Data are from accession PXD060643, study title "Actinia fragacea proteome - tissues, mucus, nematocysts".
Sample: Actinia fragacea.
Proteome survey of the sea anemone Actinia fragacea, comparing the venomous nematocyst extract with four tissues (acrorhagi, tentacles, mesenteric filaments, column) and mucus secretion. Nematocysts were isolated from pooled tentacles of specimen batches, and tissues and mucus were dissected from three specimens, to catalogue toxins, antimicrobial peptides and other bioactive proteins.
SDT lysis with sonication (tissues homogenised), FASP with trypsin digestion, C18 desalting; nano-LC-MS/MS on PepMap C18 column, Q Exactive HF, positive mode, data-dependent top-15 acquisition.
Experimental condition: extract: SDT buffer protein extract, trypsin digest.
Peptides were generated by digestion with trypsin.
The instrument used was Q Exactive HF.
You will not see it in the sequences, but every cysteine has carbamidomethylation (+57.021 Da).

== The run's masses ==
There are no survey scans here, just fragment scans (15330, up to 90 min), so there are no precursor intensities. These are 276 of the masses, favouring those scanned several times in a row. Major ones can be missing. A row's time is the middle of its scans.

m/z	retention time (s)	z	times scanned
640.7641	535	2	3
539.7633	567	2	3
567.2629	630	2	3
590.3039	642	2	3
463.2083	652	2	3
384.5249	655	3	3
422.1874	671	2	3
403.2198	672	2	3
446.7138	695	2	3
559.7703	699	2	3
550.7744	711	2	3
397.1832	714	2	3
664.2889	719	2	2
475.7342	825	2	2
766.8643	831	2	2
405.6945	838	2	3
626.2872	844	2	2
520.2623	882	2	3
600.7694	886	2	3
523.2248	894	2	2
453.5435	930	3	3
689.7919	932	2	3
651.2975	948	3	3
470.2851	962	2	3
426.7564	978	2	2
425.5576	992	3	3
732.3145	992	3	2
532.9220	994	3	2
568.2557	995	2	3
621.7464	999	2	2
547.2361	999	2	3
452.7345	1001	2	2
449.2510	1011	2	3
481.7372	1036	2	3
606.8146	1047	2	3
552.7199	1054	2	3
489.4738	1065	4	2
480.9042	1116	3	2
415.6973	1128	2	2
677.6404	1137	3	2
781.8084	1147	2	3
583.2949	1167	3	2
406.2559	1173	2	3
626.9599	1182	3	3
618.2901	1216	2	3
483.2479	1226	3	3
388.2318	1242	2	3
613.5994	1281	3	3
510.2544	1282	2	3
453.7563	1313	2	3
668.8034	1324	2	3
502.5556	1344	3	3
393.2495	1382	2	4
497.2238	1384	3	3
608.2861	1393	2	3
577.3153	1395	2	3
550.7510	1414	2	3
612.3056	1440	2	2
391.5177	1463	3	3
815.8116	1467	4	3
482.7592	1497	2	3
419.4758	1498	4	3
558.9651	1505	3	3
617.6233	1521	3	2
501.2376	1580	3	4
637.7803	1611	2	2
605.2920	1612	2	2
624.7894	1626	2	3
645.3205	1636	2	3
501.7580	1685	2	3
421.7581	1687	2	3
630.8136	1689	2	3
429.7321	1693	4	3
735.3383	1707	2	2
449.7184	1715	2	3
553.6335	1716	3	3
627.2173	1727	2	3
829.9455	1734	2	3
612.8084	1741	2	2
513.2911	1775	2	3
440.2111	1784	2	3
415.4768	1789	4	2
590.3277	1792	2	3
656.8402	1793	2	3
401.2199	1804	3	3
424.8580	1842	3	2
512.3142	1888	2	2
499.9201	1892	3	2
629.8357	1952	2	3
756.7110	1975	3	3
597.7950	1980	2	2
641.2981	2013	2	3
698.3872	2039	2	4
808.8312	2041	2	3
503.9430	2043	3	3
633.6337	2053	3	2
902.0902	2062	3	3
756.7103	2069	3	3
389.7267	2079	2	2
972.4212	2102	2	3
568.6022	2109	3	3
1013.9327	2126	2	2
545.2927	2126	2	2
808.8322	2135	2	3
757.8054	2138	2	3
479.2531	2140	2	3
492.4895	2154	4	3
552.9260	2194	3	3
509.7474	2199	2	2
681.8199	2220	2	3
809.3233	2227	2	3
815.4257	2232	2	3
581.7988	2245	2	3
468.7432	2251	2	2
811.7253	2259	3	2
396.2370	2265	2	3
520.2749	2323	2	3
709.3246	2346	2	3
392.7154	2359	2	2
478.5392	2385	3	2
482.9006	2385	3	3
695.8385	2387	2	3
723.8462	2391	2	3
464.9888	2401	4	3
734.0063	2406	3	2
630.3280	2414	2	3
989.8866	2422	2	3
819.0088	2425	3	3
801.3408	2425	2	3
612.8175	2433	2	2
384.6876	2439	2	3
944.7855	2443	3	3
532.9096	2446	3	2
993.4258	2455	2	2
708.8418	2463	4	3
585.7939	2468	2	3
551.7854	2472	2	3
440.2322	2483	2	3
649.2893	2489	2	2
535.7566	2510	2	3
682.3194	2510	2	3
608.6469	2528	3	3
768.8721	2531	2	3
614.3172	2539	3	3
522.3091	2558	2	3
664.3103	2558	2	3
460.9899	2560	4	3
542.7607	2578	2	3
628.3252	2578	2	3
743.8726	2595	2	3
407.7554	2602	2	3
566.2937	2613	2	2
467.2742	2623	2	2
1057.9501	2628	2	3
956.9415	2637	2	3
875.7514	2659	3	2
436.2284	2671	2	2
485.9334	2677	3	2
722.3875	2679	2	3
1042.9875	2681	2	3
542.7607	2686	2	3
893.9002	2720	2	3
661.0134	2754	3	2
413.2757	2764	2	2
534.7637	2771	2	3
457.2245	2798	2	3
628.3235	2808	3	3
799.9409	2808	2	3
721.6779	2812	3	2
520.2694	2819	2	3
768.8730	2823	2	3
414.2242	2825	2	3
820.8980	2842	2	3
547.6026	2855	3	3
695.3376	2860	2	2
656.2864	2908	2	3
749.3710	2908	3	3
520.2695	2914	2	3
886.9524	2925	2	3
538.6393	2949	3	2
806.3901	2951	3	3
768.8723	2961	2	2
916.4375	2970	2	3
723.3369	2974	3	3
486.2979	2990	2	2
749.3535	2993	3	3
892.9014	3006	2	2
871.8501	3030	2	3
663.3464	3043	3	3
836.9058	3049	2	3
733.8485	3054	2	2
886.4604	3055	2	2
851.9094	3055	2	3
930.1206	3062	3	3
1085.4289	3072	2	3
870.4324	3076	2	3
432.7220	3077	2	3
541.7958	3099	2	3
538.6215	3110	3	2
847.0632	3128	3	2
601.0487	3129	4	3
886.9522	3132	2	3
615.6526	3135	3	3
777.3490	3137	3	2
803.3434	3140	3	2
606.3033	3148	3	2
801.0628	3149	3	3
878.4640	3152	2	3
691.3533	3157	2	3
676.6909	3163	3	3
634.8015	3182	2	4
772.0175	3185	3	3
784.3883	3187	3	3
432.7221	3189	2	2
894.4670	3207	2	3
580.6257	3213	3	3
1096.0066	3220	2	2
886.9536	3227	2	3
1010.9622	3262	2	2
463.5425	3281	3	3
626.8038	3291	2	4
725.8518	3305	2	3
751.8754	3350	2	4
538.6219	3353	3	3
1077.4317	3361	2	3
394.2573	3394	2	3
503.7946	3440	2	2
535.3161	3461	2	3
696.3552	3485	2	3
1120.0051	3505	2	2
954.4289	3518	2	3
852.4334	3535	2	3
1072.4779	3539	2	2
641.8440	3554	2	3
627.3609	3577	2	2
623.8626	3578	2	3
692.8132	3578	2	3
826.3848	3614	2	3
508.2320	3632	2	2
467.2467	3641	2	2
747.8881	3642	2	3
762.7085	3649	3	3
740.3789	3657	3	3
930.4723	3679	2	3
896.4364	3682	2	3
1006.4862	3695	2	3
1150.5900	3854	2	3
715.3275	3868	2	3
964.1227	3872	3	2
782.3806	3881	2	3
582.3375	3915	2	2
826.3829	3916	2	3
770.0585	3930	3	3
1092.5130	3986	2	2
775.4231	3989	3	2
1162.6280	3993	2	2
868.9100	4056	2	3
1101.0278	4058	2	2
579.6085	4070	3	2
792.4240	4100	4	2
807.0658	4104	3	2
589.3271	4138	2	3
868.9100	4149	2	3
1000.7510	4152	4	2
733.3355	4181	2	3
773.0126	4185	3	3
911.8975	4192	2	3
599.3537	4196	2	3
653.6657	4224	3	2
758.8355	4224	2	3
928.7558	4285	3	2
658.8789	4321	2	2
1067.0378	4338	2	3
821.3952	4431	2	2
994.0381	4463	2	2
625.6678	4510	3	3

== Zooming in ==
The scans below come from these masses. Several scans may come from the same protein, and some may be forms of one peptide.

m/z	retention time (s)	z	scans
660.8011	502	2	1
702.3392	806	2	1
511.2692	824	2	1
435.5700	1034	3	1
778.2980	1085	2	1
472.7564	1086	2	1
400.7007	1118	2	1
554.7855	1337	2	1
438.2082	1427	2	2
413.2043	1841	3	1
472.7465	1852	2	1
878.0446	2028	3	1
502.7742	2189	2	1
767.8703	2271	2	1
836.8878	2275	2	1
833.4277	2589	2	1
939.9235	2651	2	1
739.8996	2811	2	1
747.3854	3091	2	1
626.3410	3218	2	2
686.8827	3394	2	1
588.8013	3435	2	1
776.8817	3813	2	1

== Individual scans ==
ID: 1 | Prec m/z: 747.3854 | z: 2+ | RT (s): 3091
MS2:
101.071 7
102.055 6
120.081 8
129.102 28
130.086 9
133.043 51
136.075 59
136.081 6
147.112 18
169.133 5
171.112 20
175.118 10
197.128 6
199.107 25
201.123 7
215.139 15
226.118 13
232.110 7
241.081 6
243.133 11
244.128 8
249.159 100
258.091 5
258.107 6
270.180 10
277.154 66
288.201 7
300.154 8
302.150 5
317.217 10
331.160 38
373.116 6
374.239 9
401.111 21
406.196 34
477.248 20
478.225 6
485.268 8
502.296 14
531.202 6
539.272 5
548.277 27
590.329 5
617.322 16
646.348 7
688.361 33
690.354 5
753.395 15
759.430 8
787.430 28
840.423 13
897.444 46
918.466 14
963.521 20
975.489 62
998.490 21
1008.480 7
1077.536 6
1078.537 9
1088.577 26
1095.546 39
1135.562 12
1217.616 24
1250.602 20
Marked peaks: y1 at 147.112, y3 at 374.239, y4 at 502.296, y5 at 617.322, y6 at 688.361, y7 at 787.430, y8 at 918.466, y9 at 975.489, y10 at 1088.577, y11 at 1217.616, b2 at 277.154, b3 at 406.196, y1-H2O at 129.102, y1-NH3 at 130.086, y4-NH3 at 485.268, a2 at 249.159, internal LG at 171.112, internal LE-CO at 215.139, internal LE at 243.133, internal ELG at 300.154, internal LGM at 302.150, Q immonium at 101.071, E immonium at 102.055, Y immonium at 136.075
Rank 1: YLELGMVADQQVK (99%)

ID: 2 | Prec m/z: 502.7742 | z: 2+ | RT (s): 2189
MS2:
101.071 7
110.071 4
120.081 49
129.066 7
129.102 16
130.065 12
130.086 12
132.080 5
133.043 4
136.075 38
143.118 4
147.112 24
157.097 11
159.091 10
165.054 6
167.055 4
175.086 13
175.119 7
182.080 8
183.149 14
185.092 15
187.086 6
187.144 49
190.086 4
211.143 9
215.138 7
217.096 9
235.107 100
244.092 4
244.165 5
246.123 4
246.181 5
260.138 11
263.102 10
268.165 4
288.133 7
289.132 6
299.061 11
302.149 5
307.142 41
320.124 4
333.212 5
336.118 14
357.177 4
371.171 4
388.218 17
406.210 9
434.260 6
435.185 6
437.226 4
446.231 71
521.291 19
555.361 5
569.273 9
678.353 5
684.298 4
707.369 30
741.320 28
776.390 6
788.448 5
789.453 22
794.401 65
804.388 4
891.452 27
Marked peaks: y1 at 147.112, y2 at 246.181, y3 at 333.212, y4 at 434.260, y5 at 521.291, y6 at 707.369, y7 at 794.401, y8 at 891.452, y8 2+ at 446.231, b2 at 211.143, y1-H2O at 129.102, y1-NH3 at 130.086, y7-H2O at 776.390, y8-H2O 2+ at 437.226, a2 at 183.149, internal PSW at 371.171, W immonium at 159.091
Rank 1: LPSWSTSVK (99%)

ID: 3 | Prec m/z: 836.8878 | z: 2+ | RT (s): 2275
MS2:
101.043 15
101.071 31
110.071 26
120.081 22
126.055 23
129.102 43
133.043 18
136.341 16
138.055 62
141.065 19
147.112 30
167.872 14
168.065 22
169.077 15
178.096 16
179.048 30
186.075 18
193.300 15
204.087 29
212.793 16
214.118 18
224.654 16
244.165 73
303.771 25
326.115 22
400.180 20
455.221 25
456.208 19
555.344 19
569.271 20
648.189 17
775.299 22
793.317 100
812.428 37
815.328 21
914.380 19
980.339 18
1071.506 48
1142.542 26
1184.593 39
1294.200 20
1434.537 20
Marked peaks: y1 at 147.112, y2 at 244.165, y5 at 555.344, y7 at 812.428, y10 at 1071.506, y11 at 1142.542, b4 at 400.180, y1-H2O at 129.102, y8-H2O 2+ at 455.221, internal PCPTI at 569.271, C(cam) immonium at 133.043
Rank 1: ADVNMAGSDPCPTIPK (90%)

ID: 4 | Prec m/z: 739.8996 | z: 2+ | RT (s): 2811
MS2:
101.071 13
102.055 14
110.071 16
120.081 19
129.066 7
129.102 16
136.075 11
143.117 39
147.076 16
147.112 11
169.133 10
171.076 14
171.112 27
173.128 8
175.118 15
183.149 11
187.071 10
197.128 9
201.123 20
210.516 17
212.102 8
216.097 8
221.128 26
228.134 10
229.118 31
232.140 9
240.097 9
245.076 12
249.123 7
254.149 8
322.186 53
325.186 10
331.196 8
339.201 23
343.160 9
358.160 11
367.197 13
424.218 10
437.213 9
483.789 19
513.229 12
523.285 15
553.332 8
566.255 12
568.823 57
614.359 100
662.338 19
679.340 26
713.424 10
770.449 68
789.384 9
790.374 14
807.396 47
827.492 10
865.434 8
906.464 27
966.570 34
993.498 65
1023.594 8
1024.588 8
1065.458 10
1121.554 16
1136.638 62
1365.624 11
Marked peaks: y1 at 175.118, y2 at 232.140, y6 at 614.359, y7 at 713.424, y8 at 770.449, y10 at 966.570, y10 2+ at 483.789, y11 at 1023.594, y12 at 1136.638, y12 2+ at 568.823, b2 at 171.112, b3 at 228.134, b4 at 343.160, b6 at 513.229, b10 at 865.434, a2 at 143.117, internal GPV at 254.149, internal P[Oxidation]GPV at 367.197, internal P[Oxidation]GPVG at 424.218, internal P[Oxidation]GPVGV at 523.285
Rank 1: GIGDP[Oxidation]GPVGVP[Oxidation]GIVGR (75%)

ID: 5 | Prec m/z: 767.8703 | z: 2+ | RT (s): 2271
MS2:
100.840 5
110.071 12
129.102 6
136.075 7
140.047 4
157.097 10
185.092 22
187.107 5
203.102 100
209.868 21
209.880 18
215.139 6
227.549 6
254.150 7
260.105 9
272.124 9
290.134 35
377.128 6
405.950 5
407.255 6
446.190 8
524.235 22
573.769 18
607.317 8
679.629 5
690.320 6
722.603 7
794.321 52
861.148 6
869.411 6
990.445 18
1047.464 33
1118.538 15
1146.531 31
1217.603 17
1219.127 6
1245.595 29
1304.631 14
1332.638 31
Marked peaks: y11 at 1332.638, b2 at 203.102, b3 at 290.134, b11 at 1245.595, b2-H2O at 185.092, b3-H2O at 272.124, a11 at 1217.603, Y immonium at 136.075
Rank 1: TTSRGDFIFYGDR (75%)

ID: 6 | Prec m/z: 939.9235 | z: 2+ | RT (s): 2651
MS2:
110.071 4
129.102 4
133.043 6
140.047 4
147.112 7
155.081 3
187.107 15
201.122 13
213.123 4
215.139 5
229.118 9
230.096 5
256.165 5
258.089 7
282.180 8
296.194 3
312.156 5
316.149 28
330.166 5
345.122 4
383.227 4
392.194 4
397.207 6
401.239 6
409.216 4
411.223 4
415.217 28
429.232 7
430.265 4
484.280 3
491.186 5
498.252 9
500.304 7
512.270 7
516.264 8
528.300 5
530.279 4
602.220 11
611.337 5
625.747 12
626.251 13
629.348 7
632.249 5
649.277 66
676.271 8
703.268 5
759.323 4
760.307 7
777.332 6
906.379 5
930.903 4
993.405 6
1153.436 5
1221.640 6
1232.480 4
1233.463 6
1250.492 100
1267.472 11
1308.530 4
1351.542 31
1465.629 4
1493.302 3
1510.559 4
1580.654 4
Marked peaks: y1 at 147.112, y3 at 392.194, y5 at 649.277, y6 at 777.332, y7 at 906.379, y8 at 993.405, y9 at 1153.436, y10 at 1250.492, y10 2+ at 625.747, y11 at 1351.542, y11 2+ at 676.271, b2 at 187.107, b4 at 415.217, b5 at 528.300, b6 at 629.348, y1-H2O at 129.102, y5-NH3 at 632.249, y6-NH3 at 760.307, y10-H2O at 1232.480, y10-NH3 at 1233.463, b3-H2O at 282.180, b4-H2O at 397.207, b6-H2O at 611.337, a5 at 500.304, p-H2O 2+ at 930.903, internal SL at 201.122, internal IT at 215.139, internal LD at 229.118, internal PC-CO at 230.096, internal PC at 258.089, internal DIT-H2O at 312.156, internal SLD at 316.149, internal DIT at 330.166, internal PCS at 345.122, internal SLDI at 429.232, internal PCSEQ at 602.220, C(cam) immonium at 133.043, y10 2+ iso1 at 626.251
Rank 1: VSLDITPCSEQPCNMK (99%)

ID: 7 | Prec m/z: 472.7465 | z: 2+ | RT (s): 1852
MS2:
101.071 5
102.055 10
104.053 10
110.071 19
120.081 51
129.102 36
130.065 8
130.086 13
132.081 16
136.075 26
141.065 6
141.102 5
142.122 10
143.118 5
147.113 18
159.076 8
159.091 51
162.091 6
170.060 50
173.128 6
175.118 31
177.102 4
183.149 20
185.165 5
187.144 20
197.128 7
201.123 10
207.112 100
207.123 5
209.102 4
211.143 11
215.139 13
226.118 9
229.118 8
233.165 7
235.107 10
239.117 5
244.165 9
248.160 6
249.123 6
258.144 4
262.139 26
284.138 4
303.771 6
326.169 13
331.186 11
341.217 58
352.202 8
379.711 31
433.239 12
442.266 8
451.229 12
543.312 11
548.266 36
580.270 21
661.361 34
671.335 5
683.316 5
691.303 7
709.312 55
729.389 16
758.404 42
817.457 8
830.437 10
Marked peaks: y1 at 147.113, y2 at 248.160, y4 at 433.239, y5 at 548.266, y7 at 758.404, b2 at 284.138, y1-H2O at 129.102, y1-NH3 at 130.086, internal PID at 326.169, Q immonium at 101.071, W immonium at 159.091
Rank 1: WPIDGQTK (99%)

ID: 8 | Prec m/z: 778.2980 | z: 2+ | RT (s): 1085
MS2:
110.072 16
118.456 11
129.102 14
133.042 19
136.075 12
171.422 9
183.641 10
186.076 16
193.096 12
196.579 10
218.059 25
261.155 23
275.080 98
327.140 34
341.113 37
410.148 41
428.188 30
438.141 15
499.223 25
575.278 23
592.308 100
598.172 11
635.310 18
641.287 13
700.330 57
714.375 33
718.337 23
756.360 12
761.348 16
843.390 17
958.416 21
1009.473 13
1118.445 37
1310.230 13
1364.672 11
Marked peaks: y3 at 327.140, y4 at 428.188, y5 at 499.223, y8 at 756.360, y9 at 843.390, y10 at 958.416, y11 at 1118.445, b2 at 218.059, b3 at 275.080, b4 at 438.141, b5 at 598.172, a1 at 133.042, a4 at 410.148, H immonium at 110.072, Y immonium at 136.075
Rank 1: CGGYCDSSAVATHGN (99%)

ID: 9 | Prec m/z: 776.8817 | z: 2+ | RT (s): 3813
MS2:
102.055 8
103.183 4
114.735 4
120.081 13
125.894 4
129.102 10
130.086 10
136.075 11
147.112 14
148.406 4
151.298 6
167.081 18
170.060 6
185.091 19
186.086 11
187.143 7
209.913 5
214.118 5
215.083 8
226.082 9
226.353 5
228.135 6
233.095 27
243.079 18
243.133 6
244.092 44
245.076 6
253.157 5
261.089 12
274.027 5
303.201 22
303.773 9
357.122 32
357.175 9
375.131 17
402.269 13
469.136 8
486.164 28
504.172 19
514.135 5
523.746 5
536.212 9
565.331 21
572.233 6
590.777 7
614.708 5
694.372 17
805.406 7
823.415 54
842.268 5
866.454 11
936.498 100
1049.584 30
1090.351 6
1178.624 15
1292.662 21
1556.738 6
Marked peaks: y1 at 147.112, y3 at 303.201, y4 at 402.269, y5 at 565.331, y6 at 694.372, y7 at 823.415, y8 at 936.498, y9 at 1049.584, y10 at 1178.624, y11 at 1292.662, b2 at 261.089, b3 at 375.131, b4 at 504.172, y1-H2O at 129.102, y1-NH3 at 130.086, y7-H2O at 805.406, b2-H2O at 243.079, b3-H2O at 357.122, b4-H2O at 486.164, a1 at 102.055, a2 at 233.095, internal NE-H2O at 226.082, internal EI at 243.133, internal NE at 244.092, internal NEI at 357.175, Y immonium at 136.075
Rank 1: EMNEIIEEYVGVK (75%)

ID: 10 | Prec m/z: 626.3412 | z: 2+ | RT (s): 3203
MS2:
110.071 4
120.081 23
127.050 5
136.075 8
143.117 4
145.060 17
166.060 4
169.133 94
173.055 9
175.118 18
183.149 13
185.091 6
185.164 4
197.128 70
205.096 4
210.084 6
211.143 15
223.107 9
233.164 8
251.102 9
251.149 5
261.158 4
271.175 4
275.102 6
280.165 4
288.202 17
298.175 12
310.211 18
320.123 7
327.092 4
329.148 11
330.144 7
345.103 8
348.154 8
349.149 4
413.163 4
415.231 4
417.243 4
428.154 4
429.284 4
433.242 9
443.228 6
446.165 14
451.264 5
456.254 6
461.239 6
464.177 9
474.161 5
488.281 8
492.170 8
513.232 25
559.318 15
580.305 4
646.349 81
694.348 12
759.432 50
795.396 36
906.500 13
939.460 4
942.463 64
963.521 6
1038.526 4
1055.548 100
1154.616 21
Marked peaks: y1 at 175.118, y2 at 288.202, y3 at 451.264, y4 at 580.305, y5 at 694.348, y6 at 795.396, y7 at 942.463, y8 at 1055.548, y9 at 1154.616, b2 at 197.128, b3 at 310.211, y2-NH3 at 271.175, y8-NH3 at 1038.526, a2 at 169.133, internal LF-CO at 233.164, internal LF at 261.158, F immonium at 120.081, Y immonium at 136.075
Rank 1: PVLFTNEYLR (99%)

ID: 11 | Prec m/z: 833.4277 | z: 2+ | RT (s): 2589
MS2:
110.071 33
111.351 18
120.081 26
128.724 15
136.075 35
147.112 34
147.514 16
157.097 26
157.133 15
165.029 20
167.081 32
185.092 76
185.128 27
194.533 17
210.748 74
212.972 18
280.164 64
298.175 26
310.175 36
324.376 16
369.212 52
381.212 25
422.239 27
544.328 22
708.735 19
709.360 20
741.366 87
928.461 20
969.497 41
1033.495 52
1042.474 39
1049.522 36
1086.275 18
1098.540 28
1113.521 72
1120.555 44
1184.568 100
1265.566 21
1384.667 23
Marked peaks: y1 at 147.112, y2 at 310.175, y3 at 381.212, y9 at 1042.474, y10 at 1113.521, y13 at 1384.667, y14 2+ at 741.366, b2 at 185.128, b4 at 369.212, y10-CH4SO at 1049.522, y11-CH4SO at 1120.555, a2 at 157.133, internal PSI-H2O at 280.164, internal PSI at 298.175, Y immonium at 136.075
Rank 1: IAPSIAADM[Oxidation]GLQTAYK (99%)

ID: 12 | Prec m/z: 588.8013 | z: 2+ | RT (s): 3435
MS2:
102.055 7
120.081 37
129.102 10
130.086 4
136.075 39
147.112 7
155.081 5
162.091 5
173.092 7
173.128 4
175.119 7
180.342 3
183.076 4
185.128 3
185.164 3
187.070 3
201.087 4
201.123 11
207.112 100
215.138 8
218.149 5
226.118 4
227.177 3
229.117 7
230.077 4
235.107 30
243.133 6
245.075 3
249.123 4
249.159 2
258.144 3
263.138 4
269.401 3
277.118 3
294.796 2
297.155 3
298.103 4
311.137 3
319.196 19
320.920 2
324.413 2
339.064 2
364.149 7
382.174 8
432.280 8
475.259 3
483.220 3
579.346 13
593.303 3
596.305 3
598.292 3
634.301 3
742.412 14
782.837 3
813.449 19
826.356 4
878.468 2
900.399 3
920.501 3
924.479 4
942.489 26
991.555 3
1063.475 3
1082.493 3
Marked peaks: y1 at 147.112, y2 at 218.149, y3 at 319.196, y4 at 432.280, y5 at 579.346, y6 at 742.412, y7 at 813.449, y8 at 942.489, b2 at 235.107, b3 at 364.149, y1-H2O at 129.102, y1-NH3 at 130.086, y2-NH3 at 201.123, y8-H2O at 924.479, a2 at 207.112, internal TA-H2O at 155.081, internal TA at 173.092, internal EA-H2O at 183.076, internal EA at 201.087, internal LT at 215.138, internal FE-CO at 249.123, internal FE at 277.118, internal YF at 311.137, internal AYF at 382.174, E immonium at 102.055, F immonium at 120.081, Y immonium at 136.075
Rank 1: SFEAYFLTAK (99%)

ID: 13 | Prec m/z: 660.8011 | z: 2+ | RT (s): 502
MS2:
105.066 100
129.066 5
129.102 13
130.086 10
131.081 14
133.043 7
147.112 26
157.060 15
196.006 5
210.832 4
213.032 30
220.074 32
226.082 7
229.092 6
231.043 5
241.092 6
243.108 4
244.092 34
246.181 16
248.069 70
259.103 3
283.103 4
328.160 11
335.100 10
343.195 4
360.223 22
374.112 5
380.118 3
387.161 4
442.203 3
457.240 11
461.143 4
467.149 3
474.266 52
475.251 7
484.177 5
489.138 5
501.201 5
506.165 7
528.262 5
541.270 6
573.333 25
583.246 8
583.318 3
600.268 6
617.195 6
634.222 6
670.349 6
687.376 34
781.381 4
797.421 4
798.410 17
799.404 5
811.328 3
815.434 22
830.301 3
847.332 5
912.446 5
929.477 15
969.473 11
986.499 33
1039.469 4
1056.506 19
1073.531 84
Marked peaks: y1 at 147.112, y2 at 246.181, y3 at 360.223, y4 at 474.266, y5 at 573.333, y6 at 687.376, y7 at 815.434, y8 at 929.477, y9 at 986.499, y10 at 1073.531, b2 at 248.069, b3 at 335.100, b5 at 506.165, b6 at 634.222, b8 at 847.332, y1-H2O at 129.102, y1-NH3 at 130.086, y3-NH3 at 343.195, y4-NH3 at 457.240, y6-NH3 at 670.349, y7-NH3 at 798.410, y8-NH3 at 912.446, y9-NH3 at 969.473, y10-NH3 at 1056.506, y10-H2O 2+ at 528.262, b4-H2O at 374.112, b5-NH3 at 489.138, b6-NH3 at 617.195, b8-NH3 at 830.301, a2 at 220.074, internal NN at 229.092, internal SGN-H2O at 241.092, internal NQ at 243.108, internal SGN at 259.103, internal NVN at 328.160, internal SGNQ at 387.161, internal NVNN at 442.203, C(cam) immonium at 133.043
Rank 1: SCSGNQNVNNVK (99%)

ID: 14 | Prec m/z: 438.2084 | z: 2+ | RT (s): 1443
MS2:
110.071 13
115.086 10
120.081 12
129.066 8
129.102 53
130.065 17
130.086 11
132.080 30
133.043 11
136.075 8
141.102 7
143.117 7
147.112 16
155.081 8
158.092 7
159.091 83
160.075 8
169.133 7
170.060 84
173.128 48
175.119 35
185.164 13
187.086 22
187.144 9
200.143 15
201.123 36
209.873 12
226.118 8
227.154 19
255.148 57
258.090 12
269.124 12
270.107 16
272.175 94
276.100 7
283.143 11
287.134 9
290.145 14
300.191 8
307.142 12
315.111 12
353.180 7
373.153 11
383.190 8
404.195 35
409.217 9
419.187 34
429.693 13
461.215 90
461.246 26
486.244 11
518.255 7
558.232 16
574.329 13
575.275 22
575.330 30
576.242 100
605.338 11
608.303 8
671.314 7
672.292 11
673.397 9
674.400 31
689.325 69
Marked peaks: y1 at 147.112, y2 at 307.142, y3 at 404.195, y4 at 461.215, y5 at 576.242, y6 at 689.325, y1-H2O at 129.102, y1-NH3 at 130.086, y5-H2O at 558.232, y6-H2O at 671.314, a2 at 272.175, p-NH3 2+ at 429.693, internal DGP at 270.107, internal GPC at 315.111, internal IDGP at 383.190, C(cam) immonium at 133.043, W immonium at 159.091
Rank 1: WIDGPCK (99%)

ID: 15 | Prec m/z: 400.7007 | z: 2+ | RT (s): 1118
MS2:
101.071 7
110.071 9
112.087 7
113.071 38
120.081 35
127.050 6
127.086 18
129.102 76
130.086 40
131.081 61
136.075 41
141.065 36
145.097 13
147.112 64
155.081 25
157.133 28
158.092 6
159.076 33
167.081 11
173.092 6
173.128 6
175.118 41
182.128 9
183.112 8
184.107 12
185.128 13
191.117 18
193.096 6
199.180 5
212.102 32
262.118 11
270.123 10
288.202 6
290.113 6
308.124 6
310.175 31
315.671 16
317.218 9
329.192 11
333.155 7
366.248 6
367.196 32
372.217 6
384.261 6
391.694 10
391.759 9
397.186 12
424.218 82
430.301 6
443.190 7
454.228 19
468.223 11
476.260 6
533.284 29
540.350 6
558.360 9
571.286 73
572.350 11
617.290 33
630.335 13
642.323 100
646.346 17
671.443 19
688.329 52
Marked peaks: y1 at 147.112, y2 at 310.175, y3 at 367.196, y4 at 424.218, y5 at 571.286, y6 at 642.323, b2 at 159.076, y1-H2O at 129.102, y1-NH3 at 130.086, b2-H2O at 141.065, b3-H2O at 212.102, a2 at 131.081, p-H2O 2+ at 391.694, internal TA-CO at 145.097, internal TA-H2O at 155.081, internal TA at 173.092, internal FGG at 262.118, internal AFGG at 333.155, F immonium at 120.081, Y immonium at 136.075
Rank 1: GTAFGGYK (99%)

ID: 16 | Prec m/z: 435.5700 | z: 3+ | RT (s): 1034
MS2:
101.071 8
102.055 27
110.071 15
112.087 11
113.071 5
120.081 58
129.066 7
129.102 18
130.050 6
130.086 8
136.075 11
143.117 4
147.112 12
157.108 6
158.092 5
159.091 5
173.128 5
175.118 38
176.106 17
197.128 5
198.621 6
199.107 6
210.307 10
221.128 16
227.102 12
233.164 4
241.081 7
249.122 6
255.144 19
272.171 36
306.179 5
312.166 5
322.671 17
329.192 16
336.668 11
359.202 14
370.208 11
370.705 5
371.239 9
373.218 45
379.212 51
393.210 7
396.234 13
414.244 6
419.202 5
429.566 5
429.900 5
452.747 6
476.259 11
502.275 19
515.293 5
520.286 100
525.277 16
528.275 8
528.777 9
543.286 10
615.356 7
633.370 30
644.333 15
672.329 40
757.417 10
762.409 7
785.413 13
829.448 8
Marked peaks: y1 at 175.118, y2 at 272.171, y3 at 373.218, y4 at 520.286, y5 at 633.370, y6 at 762.409, b3 at 414.244, b4 at 543.286, b5 at 672.329, b5 2+ at 336.668, b6 at 785.413, b6 2+ at 393.210, y1-H2O at 157.108, y1-NH3 at 158.092, y2-NH3 at 255.144, y4-H2O at 502.275, y5-H2O at 615.356, b3-H2O at 396.234, b3-H2O 2+ at 198.621, b4-H2O at 525.277, a4 at 515.293, a5 at 644.333, a6 at 757.417, p-H2O 3+ at 429.566, internal TP at 199.107, internal FT-CO at 221.128, internal FT at 249.122, E immonium at 102.055, R-NH3 immonium at 112.087, F immonium at 120.081, p-H2O 3+ iso1 at 429.900
Rank 1: RKEEELFTPR (99%)

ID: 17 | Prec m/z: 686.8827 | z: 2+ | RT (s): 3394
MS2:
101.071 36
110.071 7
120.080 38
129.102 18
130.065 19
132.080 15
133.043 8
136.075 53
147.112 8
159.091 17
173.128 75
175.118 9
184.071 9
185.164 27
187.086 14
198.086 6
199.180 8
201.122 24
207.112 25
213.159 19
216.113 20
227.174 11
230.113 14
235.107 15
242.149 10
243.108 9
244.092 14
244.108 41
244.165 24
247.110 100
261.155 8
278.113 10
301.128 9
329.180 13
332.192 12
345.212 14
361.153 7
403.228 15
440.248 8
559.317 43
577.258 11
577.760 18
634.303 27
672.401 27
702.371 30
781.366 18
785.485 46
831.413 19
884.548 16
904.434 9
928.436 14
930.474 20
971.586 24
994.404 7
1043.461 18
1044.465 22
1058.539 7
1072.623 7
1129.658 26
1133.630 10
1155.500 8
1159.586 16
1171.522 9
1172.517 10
Marked peaks: y1 at 147.112, y3 at 261.155, y4 at 332.192, y5 at 403.228, y7 at 559.317, y8 at 672.401, y9 at 785.485, y10 at 884.548, y11 at 971.586, y12 at 1072.623, y13 at 1129.658, b2 at 244.108, b3 at 301.128, y1-H2O at 129.102, a2 at 216.113, internal VAA at 242.149, W immonium at 159.091
Rank 1: GWGTSVIIGVAAGGK (99%)
Another precursor seems to contribute: SLQDFFSSDTPK/2 at m/z 686.33, with b2 at 201.122, y2 at 244.165, b3 at 329.180, y3 at 345.212, y6 at 634.303, y7 at 781.366, y8 at 928.436, y9 at 1043.461, y10 at 1171.522

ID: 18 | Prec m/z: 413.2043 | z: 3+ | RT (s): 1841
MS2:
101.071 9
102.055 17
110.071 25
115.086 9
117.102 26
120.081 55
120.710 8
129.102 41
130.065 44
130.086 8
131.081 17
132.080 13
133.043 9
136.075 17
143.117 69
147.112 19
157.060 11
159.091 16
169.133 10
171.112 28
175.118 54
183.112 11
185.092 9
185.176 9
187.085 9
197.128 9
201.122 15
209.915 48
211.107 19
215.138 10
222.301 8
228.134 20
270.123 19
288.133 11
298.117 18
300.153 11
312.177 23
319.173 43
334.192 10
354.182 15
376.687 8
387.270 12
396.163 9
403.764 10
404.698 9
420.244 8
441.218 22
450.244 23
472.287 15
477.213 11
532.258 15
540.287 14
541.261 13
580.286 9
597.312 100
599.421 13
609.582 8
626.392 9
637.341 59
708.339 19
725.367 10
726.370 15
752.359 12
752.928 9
Marked peaks: y1 at 175.118, y2 at 312.177, y3 at 441.218, y4 at 540.287, y5 at 637.341, y5 2+ at 319.173, y6 at 752.359, y6 2+ at 376.687, b2 at 171.112, b3 at 300.153, a2 at 143.117, E immonium at 102.055, H immonium at 110.071, W immonium at 159.091
Rank 1: AVEWDPVEHR (99%)

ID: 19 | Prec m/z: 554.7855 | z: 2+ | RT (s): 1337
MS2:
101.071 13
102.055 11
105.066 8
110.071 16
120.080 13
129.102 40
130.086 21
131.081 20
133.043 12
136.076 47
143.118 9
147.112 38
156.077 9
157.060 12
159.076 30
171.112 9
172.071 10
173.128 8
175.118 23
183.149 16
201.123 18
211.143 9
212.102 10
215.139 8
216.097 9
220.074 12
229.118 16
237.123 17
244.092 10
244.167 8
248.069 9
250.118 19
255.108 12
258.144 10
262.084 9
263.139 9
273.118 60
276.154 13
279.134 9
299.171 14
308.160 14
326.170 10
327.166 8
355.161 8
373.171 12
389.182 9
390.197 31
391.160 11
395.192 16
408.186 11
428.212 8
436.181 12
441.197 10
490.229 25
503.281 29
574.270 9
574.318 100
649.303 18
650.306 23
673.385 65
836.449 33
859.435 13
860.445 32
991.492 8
Marked peaks: y1 at 147.112, y2 at 276.154, y3 at 390.197, y4 at 503.281, y5 at 574.318, y6 at 673.385, y7 at 836.449, b2 at 159.076, b3 at 273.118, b4 at 436.181, y1-H2O at 129.102, y1-NH3 at 130.086, y2-H2O at 258.144, y3-NH3 at 373.171, b3-H2O at 255.108, a2 at 131.081, a4 at 408.186, internal VA-CO at 143.118, internal VA at 171.112, internal GN at 172.071, internal NE-CO at 216.097, internal NE at 244.092, internal YV at 263.139, internal ALN at 299.171, internal ALNE at 428.212, E immonium at 102.055, Y immonium at 136.076
Rank 1: TGNYVALNEK (99%)

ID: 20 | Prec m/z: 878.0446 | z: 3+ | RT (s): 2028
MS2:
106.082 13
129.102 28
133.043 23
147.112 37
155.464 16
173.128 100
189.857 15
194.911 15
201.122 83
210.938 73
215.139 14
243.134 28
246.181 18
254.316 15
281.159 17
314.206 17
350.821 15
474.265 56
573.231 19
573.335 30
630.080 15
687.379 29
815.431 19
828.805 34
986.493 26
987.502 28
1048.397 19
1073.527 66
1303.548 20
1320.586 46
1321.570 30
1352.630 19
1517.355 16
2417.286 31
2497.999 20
Against scan 13, the neutral mass is about 1311.52 Da heavier. Shared peaks include that scan's y1, y2, y4, y5, y6, y7, y9 and y10.
Marked peaks: y1 at 147.112, y2 at 246.181, y4 at 474.265, y5 at 573.335, y6 at 687.379, y7 at 815.431, y9 at 986.493, y10 at 1073.527, y12 at 1320.586, b2 at 201.122, b3 at 314.206, y1-H2O at 129.102, b9-H2O at 1048.397, a2 at 173.128, internal IE-CO at 215.139, internal IE at 243.134, C(cam) immonium at 133.043, y9 iso1 at 987.502
Rank 1: SIIESCDCTVM[Oxidation]SCSGNQNVNNVK (99%)

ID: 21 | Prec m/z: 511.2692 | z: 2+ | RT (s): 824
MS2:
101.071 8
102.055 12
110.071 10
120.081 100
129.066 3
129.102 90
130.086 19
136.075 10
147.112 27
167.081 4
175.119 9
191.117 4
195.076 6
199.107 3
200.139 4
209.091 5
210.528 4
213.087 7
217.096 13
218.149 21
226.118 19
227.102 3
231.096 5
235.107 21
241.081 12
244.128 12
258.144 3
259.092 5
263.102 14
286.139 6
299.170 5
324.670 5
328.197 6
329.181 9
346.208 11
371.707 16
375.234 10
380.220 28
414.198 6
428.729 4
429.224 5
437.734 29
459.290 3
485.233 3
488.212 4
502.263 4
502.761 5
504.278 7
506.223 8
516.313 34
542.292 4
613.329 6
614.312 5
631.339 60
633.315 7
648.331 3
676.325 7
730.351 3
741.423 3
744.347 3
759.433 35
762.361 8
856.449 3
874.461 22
Marked peaks: y1 at 147.112, y2 at 218.149, y3 at 346.208, y4 at 459.290, y5 at 516.313, y6 at 631.339, y7 at 759.433, y7 2+ at 380.220, y8 at 874.461, y8 2+ at 437.734, b2 at 263.102, b4 at 506.223, b6 at 676.325, y1-H2O at 129.102, y1-NH3 at 130.086, y2-H2O at 200.139, y3-H2O at 328.197, y3-NH3 at 329.181, y6-H2O at 613.329, y6-NH3 at 614.312, y7-H2O at 741.423, y7-NH3 2+ at 371.707, y8-H2O at 856.449, y8-H2O 2+ at 428.729, y8-NH3 2+ at 429.224, b4-H2O at 488.212, a2 at 235.107, a6 at 648.331, p-H2O 2+ at 502.263, internal DK at 244.128, internal DGL at 286.139, internal GLQ at 299.170, internal DGLQ at 414.198, Q immonium at 101.071, F immonium at 120.081, p-H2O 2+ iso1 at 502.761
Rank 1: FDKDGLQAK (99%)

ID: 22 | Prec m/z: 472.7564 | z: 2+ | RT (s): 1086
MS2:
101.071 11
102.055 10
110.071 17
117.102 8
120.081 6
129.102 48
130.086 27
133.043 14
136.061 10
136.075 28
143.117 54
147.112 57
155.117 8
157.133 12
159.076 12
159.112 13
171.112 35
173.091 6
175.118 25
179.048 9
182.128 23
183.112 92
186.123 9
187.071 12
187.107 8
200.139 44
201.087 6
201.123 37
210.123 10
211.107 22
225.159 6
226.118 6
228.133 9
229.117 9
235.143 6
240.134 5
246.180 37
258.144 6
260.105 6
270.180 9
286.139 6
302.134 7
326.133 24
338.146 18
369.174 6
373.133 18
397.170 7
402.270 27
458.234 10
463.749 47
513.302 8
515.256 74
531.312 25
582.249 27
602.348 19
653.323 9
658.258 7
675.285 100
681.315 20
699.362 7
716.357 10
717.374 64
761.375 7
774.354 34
Marked peaks: y1 at 147.112, y2 at 246.180, y4 at 402.270, y5 at 531.312, y6 at 602.348, y7 at 717.374, b2 at 228.133, y1-H2O at 129.102, y1-NH3 at 130.086, y5-H2O at 513.302, y7-H2O at 699.362, b2-H2O at 210.123, b2-NH3 at 211.107, b3-NH3 at 326.133, b4-NH3 at 397.170, b6-H2O at 582.249, b7-H2O at 681.315, a1 at 101.071, a2 at 200.139, p-H2O 2+ at 463.749, internal VDA at 286.139, internal DAEG at 373.133, E immonium at 102.055
Rank 1: QVDAEGVVK (99%)

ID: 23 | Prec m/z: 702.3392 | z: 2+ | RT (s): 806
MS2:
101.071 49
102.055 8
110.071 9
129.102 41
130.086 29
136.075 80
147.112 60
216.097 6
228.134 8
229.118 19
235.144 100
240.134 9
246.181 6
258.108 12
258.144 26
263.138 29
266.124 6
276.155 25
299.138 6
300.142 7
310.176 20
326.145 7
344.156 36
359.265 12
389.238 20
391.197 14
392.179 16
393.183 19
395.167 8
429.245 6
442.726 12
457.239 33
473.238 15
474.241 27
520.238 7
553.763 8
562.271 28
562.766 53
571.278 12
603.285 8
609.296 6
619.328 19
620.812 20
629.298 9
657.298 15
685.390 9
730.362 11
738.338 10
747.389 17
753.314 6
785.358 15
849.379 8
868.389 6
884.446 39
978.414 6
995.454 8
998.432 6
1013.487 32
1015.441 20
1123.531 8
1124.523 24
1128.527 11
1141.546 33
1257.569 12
Marked peaks: y1 at 147.112, y2 at 276.155, y3 at 389.238, y5 at 619.328, y6 at 747.389, y7 at 884.446, y7 2+ at 442.726, y8 at 1013.487, y9 at 1141.546, y9 2+ at 571.278, y10 2+ at 620.812, b2 at 263.138, b3 at 391.197, b4 at 520.238, b5 at 657.298, b6 at 785.358, b6 2+ at 393.183, b8 at 1015.441, b9 at 1128.527, b10 at 1257.569, y1-H2O at 129.102, y1-NH3 at 130.086, y2-H2O at 258.144, y6-NH3 at 730.362, y9-H2O at 1123.531, y9-NH3 at 1124.523, y9-H2O 2+ at 562.271, y9-NH3 2+ at 562.766, b7-H2O at 868.389, a2 at 235.144, a5 at 629.298, internal VQ at 228.134, internal QE at 258.108, internal HQ at 266.124, internal QEH at 395.167, Q immonium at 101.071, E immonium at 102.055, H immonium at 110.071, Y immonium at 136.075
Rank 1: YVQEHQTELEK (90%)

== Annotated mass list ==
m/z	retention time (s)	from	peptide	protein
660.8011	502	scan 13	SCSGNQNVNNVK	GPI-anchored protein pfl2 (A0A6P8H562)
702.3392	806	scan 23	YVQEHQTELEK	Endothelin-converting enzyme 1-like (A0A6P8J499)
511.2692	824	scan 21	FDKDGLQAK	Endothelin-converting enzyme 1-like (A0A6P8J499)
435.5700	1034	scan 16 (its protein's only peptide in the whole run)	RKEEELFTPR	Transcription initiation factor TFIID subunit 7-like (A0A6P8ISQ7) (rests on one peptide)
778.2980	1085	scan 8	CGGYCDSSAVATHGN	GPI-anchored protein pfl2 (A0A6P8H562)
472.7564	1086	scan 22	QVDAEGVVK	A disintegrin and metalloproteinase with thrombospondin motifs 18-like (A0A6P8HS17)
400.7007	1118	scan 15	GTAFGGYK	S-(hydroxymethyl)glutathione dehydrogenase (A0A6P8HDZ0)
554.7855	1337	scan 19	TGNYVALNEK	Uncharacterized protein LOC116289900 (A0A6P8HAR1)
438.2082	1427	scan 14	WIDGPCK	GPI-anchored protein pfl2 (A0A6P8H562)
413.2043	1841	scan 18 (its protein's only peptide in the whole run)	AVEWDPVEHR	Uncharacterized protein LOC116290199 (A0A6P8HK43) (rests on one peptide)
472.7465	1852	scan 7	WPIDGQTK	Endothelin-converting enzyme 1-like (A0A6P8J499)
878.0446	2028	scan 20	SIIESCDCTVM[Oxidation]SCSGNQNVNNVK	GPI-anchored protein pfl2 (A0A6P8H562)
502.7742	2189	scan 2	LPSWSTSVK	A disintegrin and metalloproteinase with thrombospondin motifs 18-like (A0A6P8HS17)
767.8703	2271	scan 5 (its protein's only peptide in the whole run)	TTSRGDFIFYGDR (uncertain)	Uracil phosphoribosyltransferase homolog (A0A6P8IQI3), if the peptide is right (rests on one peptide)
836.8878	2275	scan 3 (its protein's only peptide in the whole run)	ADVNMAGSDPCPTIPK	Uncharacterized protein LOC116296723 (A0A6P8HW64) (rests on one peptide)
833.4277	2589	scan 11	IAPSIAADM[Oxidation]GLQTAYK	A disintegrin and metalloproteinase with thrombospondin motifs 18-like (A0A6P8HS17)
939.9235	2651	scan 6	VSLDITPCSEQPCNMK	NPC intracellular cholesterol transporter 2-like (A0A6P8IYL3)
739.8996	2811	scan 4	GIGDP[Oxidation]GPVGVP[Oxidation]GIVGR (uncertain)	Collagen alpha-1(IV) chain-like (A0A6P8IXE8), if the peptide is right
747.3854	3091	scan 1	YLELGMVADQQVK	A disintegrin and metalloproteinase with thrombospondin motifs 18-like (A0A6P8HS17)
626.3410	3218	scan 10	PVLFTNEYLR	Endothelin-converting enzyme 1-like (A0A6P8J499)
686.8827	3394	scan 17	GWGTSVIIGVAAGGK	S-(hydroxymethyl)glutathione dehydrogenase (A0A6P8HDZ0)
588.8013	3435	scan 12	SFEAYFLTAK	Lysosome-associated membrane glycoprotein 5 (A0A6P8HQ03)
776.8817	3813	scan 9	EMNEIIEEYVGVK (uncertain)	-

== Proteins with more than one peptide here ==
- Scans 1, 2, 11 and 22: 4 peptides of A disintegrin and metalloproteinase with thrombospondin motifs 18-like (LOC116295494, A0A6P8HS17, Actinia tenebrosa). These scans cover residues 242-254, 366-381, 738-746 and 954-962 of its 1188 residues.
- Scans 7, 10, 21 and 23: 4 peptides of Endothelin-converting enzyme 1-like (LOC116308221, A0A6P8J499, Actinia tenebrosa). These scans cover residues 72-82, 212-221, 247-255 and 286-293 of its 407 residues.
- Scans 8, 13, 14 and 20: 4 peptides of GPI-anchored protein pfl2 (LOC116288024, A0A6P8H562, Actinia tenebrosa). These scans cover residues 170-176, 261-275 and 311-333 of its 349 residues.
- Scans 15 and 17: 2 peptides of S-(hydroxymethyl)glutathione dehydrogenase (LOC116288230, A0A6P8HDZ0, Actinia tenebrosa). These scans cover residues 288-302 and 319-326 of its 377 residues.